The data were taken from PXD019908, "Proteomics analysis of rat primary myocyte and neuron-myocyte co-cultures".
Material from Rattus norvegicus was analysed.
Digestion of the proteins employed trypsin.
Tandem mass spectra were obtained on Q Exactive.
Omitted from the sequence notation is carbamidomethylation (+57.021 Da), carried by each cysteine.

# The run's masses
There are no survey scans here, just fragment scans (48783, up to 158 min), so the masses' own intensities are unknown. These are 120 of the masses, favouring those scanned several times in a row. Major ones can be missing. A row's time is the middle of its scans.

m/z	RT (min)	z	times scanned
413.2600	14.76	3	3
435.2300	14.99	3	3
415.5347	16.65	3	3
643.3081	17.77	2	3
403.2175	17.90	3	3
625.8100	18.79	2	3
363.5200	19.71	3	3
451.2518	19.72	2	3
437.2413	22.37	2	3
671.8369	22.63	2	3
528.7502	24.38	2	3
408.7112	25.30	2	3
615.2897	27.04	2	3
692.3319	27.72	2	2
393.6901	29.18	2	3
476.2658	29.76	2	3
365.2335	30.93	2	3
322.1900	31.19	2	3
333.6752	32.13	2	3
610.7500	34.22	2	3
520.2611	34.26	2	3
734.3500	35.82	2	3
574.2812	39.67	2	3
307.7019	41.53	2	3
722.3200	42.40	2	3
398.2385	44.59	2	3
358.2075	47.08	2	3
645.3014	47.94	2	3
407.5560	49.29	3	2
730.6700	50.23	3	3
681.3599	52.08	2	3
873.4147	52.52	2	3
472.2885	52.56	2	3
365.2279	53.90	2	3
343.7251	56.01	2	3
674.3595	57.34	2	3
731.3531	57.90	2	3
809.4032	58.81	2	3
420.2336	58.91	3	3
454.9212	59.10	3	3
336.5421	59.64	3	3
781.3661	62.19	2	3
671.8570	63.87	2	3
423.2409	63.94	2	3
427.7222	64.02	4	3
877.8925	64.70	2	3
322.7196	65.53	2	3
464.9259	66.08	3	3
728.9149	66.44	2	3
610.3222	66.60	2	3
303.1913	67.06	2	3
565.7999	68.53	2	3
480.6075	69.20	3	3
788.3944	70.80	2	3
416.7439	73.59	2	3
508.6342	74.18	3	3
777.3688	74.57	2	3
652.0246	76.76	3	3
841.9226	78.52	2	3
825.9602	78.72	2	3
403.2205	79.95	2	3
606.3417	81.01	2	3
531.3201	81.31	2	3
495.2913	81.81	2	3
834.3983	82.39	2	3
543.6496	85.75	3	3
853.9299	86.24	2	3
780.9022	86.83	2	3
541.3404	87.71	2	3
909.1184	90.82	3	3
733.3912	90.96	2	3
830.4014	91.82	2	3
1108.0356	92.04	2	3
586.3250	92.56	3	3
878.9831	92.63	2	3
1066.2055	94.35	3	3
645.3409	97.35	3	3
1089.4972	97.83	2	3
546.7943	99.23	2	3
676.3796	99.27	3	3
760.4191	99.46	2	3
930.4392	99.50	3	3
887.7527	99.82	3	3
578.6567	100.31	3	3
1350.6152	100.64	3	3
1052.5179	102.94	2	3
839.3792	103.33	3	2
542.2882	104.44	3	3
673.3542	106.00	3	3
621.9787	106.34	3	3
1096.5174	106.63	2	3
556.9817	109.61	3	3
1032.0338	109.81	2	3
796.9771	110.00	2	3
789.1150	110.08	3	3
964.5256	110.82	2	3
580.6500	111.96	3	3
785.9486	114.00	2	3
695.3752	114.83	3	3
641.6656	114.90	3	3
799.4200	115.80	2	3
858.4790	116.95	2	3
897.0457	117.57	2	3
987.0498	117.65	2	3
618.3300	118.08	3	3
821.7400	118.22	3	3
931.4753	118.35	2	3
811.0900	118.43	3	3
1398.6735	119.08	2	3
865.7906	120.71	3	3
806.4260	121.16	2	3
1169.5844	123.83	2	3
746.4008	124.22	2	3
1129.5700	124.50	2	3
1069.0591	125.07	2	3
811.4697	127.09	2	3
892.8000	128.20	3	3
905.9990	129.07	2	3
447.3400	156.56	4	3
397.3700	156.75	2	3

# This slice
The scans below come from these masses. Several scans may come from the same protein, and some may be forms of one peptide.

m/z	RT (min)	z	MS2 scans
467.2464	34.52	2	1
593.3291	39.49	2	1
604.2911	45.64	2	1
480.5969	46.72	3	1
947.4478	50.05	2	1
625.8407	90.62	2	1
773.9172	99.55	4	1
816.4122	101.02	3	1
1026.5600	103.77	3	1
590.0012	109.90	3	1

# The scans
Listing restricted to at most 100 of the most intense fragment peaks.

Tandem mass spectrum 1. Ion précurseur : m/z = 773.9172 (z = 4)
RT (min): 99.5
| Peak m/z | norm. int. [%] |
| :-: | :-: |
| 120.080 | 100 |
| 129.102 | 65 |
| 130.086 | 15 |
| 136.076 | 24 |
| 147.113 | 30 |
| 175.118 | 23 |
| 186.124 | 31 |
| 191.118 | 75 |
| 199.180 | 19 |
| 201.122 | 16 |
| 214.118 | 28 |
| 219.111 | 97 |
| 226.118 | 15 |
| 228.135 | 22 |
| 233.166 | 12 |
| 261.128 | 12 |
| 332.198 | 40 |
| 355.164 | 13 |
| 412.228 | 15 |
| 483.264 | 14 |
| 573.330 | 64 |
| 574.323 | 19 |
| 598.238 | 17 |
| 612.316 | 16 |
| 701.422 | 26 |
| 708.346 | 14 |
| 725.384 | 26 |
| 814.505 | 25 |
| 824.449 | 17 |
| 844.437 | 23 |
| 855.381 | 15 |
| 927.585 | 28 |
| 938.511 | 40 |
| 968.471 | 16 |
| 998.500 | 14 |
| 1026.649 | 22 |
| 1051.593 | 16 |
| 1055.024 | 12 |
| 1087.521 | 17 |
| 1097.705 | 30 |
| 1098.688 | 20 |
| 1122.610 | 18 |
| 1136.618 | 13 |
Peptide candidates:
1) AFLLM[+15.9949]VSQHQQPQENEVAVLLKPISEK (90%)
Protein: Adenylyl cyclase-associated protein 2 (Cap2, P52481)
Explained peaks: 120.080 [F immonium]; 219.111 [b2]; 191.118 [a2]; 129.102 [y1-H2O]; 573.330 [y5]; 332.198 [b3]; 147.113 [y1]; 1097.705 [y10]; 927.585 [y8]; 701.422 [y6]; 814.505 [y7]; 1026.649 [y9]; 201.122 [internal IS]; 226.118 [internal QP]; 130.086 [y1-NH3]; 998.500 [b17++]; 355.164 [internal PQE]; 261.128 [internal LM[+15.9949]]

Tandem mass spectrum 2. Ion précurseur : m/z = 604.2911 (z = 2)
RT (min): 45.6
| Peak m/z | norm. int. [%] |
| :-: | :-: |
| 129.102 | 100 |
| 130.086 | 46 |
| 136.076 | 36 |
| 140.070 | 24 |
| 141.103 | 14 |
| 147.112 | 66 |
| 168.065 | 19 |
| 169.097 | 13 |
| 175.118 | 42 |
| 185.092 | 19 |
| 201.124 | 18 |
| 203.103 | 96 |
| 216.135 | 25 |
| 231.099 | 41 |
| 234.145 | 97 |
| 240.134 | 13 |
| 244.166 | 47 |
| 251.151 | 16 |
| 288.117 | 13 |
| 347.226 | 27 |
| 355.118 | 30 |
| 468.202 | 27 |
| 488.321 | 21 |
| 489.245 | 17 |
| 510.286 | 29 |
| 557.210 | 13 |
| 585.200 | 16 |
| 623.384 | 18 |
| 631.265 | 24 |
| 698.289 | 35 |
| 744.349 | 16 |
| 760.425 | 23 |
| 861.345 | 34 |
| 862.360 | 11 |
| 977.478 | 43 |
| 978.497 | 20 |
Peptide candidates:
1) TEGCHLYLSK (99%)
Protein: Adenylyl cyclase-associated protein 2 (Cap2, P52481)
Explained peaks: 129.102 [y1-H2O]; 234.145 [y2]; 203.103 [a2]; 147.112 [y1]; 130.086 [y1-NH3]; 977.478 [y8]; 231.099 [b2]; 136.076 [Y immonium]; 698.289 [b6]; 861.345 [b7]; 355.118 [internal GCH]; 510.286 [y4]; 347.226 [y3]; 468.202 [internal GCHL]; 216.135 [y2-H2O]; 760.425 [y6]; 623.384 [y5]; 489.245 [y8++]; 251.151 [internal HL]; 585.200 [b5]; 557.210 [a5]; 288.117 [b3]

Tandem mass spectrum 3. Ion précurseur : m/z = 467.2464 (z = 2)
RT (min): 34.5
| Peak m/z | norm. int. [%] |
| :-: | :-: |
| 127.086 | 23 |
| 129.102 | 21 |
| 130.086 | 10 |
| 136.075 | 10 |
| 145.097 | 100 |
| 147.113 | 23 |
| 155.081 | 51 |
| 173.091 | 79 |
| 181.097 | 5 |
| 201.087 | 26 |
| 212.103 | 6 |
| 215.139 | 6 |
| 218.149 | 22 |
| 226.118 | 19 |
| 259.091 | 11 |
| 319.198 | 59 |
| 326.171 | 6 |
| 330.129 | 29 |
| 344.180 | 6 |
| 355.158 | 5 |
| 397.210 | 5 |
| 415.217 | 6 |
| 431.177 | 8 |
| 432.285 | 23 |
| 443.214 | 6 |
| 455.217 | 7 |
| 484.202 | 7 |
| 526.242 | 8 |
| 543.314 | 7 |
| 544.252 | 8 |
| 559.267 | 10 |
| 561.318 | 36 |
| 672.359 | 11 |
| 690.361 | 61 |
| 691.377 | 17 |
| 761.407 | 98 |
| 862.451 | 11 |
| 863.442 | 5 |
Peptide candidates:
1) ATESGILDK (99%)
Protein: Microtubule-actin crosslinking factor 1 (Macf1, M9MMM9)
Explained peaks: 145.097 [a2]; 761.407 [y7]; 173.091 [b2]; 155.081 [b2-H2O]; 147.113 [y1]; 129.102 [y1-H2O]; 862.451 [y8]; 672.359 [b7]; 559.267 [b6]; 130.086 [y1-NH3]

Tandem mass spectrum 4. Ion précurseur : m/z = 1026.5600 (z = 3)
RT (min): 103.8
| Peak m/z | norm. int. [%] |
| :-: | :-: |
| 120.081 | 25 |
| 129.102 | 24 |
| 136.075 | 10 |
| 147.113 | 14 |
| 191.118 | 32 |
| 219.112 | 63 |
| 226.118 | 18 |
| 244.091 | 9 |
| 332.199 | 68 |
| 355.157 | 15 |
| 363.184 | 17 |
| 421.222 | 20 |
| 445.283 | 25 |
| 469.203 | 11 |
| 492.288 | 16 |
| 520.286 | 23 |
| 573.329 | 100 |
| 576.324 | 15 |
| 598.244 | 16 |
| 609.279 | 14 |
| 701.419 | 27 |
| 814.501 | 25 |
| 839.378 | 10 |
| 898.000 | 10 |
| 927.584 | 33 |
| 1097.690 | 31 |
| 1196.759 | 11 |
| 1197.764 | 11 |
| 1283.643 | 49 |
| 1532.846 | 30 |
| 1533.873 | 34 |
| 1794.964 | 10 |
Against scan 1, this peptide measures about 14.98 Da lighter. Recurring here: that scan's b2, b3, y1, y5, y6, y7, y8 and y10.
Peptide candidates:
1) AFLLMVSQHQQPQEN[+0.9840]EVAVLLKPISEK (50%)
2) AFLLMVSQHQQPQENEVAVLLKPISEK isolated at M+1 (25%)
3) AFLLMVSQHQQPQ[+0.9840]ENEVAVLLKPISEK (15%)
Protein: Adenylyl cyclase-associated protein 2 (Cap2, P52481)
Explained peaks for the leading candidate: 573.329 [y5]; 332.199 [b3]; 219.112 [b2]; 1283.643 [b11]; 927.584 [y8]; 191.118 [a2]; 1097.690 [y10]; 701.419 [y6]; 814.501 [y7]; 445.283 [b4]; 120.081 [F immonium]; 129.102 [y1-H2O]; 226.118 [internal QP]; 363.184 [y3]; 576.324 [b5]; 147.113 [y1]; 1197.764 [y11 M+1]; 1196.759 [y11]; 898.000 [y16++]; 1794.964 [y16]

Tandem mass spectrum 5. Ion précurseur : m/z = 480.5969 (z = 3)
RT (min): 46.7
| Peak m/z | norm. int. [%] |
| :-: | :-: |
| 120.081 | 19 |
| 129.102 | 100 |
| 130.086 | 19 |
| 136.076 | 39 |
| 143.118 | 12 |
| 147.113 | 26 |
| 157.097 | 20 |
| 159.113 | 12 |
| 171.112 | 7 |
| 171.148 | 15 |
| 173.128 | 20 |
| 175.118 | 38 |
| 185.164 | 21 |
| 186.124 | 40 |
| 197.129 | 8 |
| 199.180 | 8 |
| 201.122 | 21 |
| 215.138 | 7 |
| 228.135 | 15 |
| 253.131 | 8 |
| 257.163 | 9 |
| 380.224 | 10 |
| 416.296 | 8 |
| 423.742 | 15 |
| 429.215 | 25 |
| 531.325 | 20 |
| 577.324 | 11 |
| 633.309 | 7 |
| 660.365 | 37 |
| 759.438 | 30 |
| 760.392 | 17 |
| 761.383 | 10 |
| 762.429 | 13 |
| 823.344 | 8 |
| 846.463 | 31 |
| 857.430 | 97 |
Peptide candidates:
1) VGVAAGKPPLSCQR (90%)
Protein: Microtubule-actin crosslinking factor 1 (Macf1, M9MMM9)
Explained peaks: 129.102 [a2]; 857.430 [y7]; 186.124 [internal GK]; 175.118 [y1]; 759.438 [b9-H2O]; 429.215 [y7++]; 201.122 [internal LS]; 173.128 [internal LS-CO]; 157.097 [b2]; 760.392 [y6]; 228.135 [internal GVA]; 143.118 [internal VA-CO]; 380.224 [b5-H2O]; 257.163 [internal AGK]; 171.112 [internal VA]

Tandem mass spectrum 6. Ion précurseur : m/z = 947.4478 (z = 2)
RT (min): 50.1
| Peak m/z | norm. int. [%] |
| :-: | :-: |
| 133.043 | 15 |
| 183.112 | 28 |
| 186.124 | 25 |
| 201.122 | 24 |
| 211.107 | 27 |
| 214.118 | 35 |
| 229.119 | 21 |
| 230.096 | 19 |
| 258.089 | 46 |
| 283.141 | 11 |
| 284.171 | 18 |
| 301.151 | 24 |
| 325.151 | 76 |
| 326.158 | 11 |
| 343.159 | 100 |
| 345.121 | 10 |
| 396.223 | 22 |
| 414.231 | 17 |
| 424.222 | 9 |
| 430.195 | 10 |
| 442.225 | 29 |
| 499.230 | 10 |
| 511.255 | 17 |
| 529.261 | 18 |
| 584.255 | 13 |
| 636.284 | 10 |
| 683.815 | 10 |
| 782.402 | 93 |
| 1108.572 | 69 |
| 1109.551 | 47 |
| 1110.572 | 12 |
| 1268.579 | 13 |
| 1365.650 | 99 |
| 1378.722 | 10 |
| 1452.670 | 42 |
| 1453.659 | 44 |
Peptide candidates:
1) EVNVSPCPTQPCQLHK (99%)
Protein: NPC intracellular cholesterol transporter 2 (Npc2, F7FJQ3)
Explained peaks: 343.159 [b3]; 1365.650 [y11]; 782.402 [y6]; 325.151 [b3-H2O]; 1108.572 [y9]; 258.089 [internal PC]; 1452.670 [y12]; 214.118 [internal VN]; 442.225 [b4]; 211.107 [b2-H2O]; 186.124 [internal VN-CO]; 301.151 [internal NVS]; 201.122 [a2]; 229.119 [b2]; 230.096 [internal PC-CO]; 284.171 [y2]; 529.261 [b5]; 414.231 [a4]; 511.255 [b5-H2O]; 133.043 [C(cam) immonium]; 1268.579 [y10]; 283.141 [internal NVS-H2O]; 345.121 [internal SPC]; 499.230 [internal PCQL]; 424.222 [b4-H2O]

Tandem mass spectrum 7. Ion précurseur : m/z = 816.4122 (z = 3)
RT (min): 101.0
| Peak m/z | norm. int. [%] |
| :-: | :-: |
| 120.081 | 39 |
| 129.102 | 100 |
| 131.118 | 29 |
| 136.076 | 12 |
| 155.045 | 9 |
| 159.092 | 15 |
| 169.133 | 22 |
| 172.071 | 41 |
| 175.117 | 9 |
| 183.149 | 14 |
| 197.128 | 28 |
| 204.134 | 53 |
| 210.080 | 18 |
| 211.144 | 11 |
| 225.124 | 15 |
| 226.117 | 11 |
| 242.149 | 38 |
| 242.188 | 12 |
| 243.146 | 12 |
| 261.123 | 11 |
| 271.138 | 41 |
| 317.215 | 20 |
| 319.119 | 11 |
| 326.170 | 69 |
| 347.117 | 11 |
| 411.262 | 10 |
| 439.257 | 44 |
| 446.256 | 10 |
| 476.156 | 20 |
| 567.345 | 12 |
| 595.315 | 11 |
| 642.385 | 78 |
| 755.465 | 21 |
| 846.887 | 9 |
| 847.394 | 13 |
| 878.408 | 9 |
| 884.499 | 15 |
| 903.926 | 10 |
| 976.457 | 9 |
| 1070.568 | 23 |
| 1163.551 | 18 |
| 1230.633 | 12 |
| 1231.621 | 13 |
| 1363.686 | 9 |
Peptide candidates: no confident match

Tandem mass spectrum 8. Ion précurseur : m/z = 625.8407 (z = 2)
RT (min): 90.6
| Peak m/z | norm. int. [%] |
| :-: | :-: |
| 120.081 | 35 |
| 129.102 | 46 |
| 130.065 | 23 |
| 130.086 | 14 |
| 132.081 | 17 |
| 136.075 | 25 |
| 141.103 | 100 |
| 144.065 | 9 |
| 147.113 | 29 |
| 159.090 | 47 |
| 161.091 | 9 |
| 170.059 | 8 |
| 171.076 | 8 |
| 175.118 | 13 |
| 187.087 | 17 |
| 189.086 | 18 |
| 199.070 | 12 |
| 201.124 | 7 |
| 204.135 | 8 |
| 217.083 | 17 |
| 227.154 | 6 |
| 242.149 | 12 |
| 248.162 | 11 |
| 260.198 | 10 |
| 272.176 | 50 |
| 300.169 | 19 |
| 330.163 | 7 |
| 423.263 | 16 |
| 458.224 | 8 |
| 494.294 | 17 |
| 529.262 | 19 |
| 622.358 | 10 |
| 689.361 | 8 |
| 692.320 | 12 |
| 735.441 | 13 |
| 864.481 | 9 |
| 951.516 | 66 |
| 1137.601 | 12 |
Peptide candidates:
1) IWSELQAYIK (99%)
Protein: Adenylyl cyclase-associated protein 2 (Cap2, P52481)
Explained peaks: 951.516 [y8]; 272.176 [a2]; 159.090 [W immonium]; 129.102 [y1-H2O]; 147.113 [y1]; 136.075 [Y immonium]; 300.169 [b2]; 189.086 [internal SE-CO]; 217.083 [internal SE]; 494.294 [y4]; 423.263 [y3]; 130.086 [y1-NH3]; 735.441 [y6]; 1137.601 [y9]; 242.149 [internal LQ]; 199.070 [internal SE-H2O]; 260.198 [y2]; 622.358 [y5]; 864.481 [y7]; 458.224 [internal SELQ]

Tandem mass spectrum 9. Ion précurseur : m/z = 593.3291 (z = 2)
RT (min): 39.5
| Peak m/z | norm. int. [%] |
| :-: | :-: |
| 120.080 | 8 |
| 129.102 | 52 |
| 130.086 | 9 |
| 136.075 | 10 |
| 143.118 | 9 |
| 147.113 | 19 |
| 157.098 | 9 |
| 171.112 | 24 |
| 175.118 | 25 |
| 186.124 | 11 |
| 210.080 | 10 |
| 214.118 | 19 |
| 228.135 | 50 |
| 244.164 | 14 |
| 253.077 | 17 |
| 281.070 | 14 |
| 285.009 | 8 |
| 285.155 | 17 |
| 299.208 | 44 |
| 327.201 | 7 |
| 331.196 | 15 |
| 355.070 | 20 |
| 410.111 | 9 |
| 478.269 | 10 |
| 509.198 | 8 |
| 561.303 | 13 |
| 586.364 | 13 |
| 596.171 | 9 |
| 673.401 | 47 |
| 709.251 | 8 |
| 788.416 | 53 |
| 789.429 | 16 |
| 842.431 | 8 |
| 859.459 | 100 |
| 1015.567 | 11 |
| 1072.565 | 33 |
Peptide candidates:
1) IGGVADSSVRPK (99%)
Protein: Anoctamin (Ano6, A0A8I6AA94)
Explained peaks: 859.459 [y8]; 788.416 [y7]; 129.102 [y1-H2O]; 228.135 [b3]; 673.401 [y6]; 299.208 [a4]; 1072.565 [y11]; 171.112 [b2]; 147.113 [y1]; 214.118 [internal GGV]; 285.155 [internal GGVA]; 244.164 [y2]; 586.364 [y5]; 1015.567 [y10]; 130.086 [y1-NH3]; 157.098 [internal GV]; 143.118 [a2]; 842.431 [y8-NH3]; 327.201 [b4]

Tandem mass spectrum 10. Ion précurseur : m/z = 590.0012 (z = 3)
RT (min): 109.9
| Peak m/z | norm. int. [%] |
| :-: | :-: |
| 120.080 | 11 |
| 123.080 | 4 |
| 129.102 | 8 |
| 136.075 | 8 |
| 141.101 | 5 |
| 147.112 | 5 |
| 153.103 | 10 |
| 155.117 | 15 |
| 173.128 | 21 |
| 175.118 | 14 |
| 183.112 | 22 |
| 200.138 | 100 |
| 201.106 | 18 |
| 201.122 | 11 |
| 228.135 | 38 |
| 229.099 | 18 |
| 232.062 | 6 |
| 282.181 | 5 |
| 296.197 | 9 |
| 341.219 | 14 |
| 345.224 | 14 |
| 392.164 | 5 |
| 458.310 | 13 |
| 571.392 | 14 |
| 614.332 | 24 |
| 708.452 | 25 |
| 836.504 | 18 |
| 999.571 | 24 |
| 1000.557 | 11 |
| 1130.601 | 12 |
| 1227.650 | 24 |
Peptide candidates:
1) NLISLPMYQHLLGLR (99%)
Protein: Microtubule-actin crosslinking factor 1 (Macf1, M9MMM9)
Explained peaks: 200.138 [a2]; 228.135 [b2]; 708.452 [y6]; 1227.650 [y10]; 614.332 [y10++]; 999.571 [y8]; 183.112 [internal IS-H2O]; 173.128 [internal IS-CO]; 836.504 [y7]; 229.099 [internal PM]; 201.106 [internal PM-CO]; 345.224 [y3]; 571.392 [y5]; 341.219 [b3]; 175.118 [y1]; 458.310 [y4]; 1130.601 [y9]; 201.122 [internal IS]; 136.075 [Y immonium]; 392.164 [internal PMY]

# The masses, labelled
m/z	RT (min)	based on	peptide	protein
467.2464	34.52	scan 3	ATESGILDK	Macf1
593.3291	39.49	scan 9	IGGVADSSVRPK	Ano6
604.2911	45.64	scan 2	TEGCHLYLSK	Cap2
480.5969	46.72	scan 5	VGVAAGKPPLSCQR	Macf1
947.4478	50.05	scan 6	EVNVSPCPTQPCQLHK	Npc2
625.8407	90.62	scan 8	IWSELQAYIK	Cap2
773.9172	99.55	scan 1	AFLLM[+15.9949]VSQHQQPQENEVAVLLKPISEK	Cap2
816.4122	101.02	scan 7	unknown	-
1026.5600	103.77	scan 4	AFLLMVSQHQQPQEN[+0.9840]EVAVLLKPISEK (uncertain)	Cap2
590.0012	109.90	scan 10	NLISLPMYQHLLGLR	Macf1

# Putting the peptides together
- Scans 1, 2, 4 and 8: 3 peptides of Adenylyl cyclase-associated protein 2 (Cap2, P52481). These scans cover residues 88-114, 192-201 and 416-425 of its 477 residues.
- Scans 3, 5 and 10: 3 peptides of Microtubule-actin crosslinking factor 1 (Macf1, M9MMM9). These scans cover residues 1639-1653, 1940-1948 and 1977-1990 of its 7491 residues.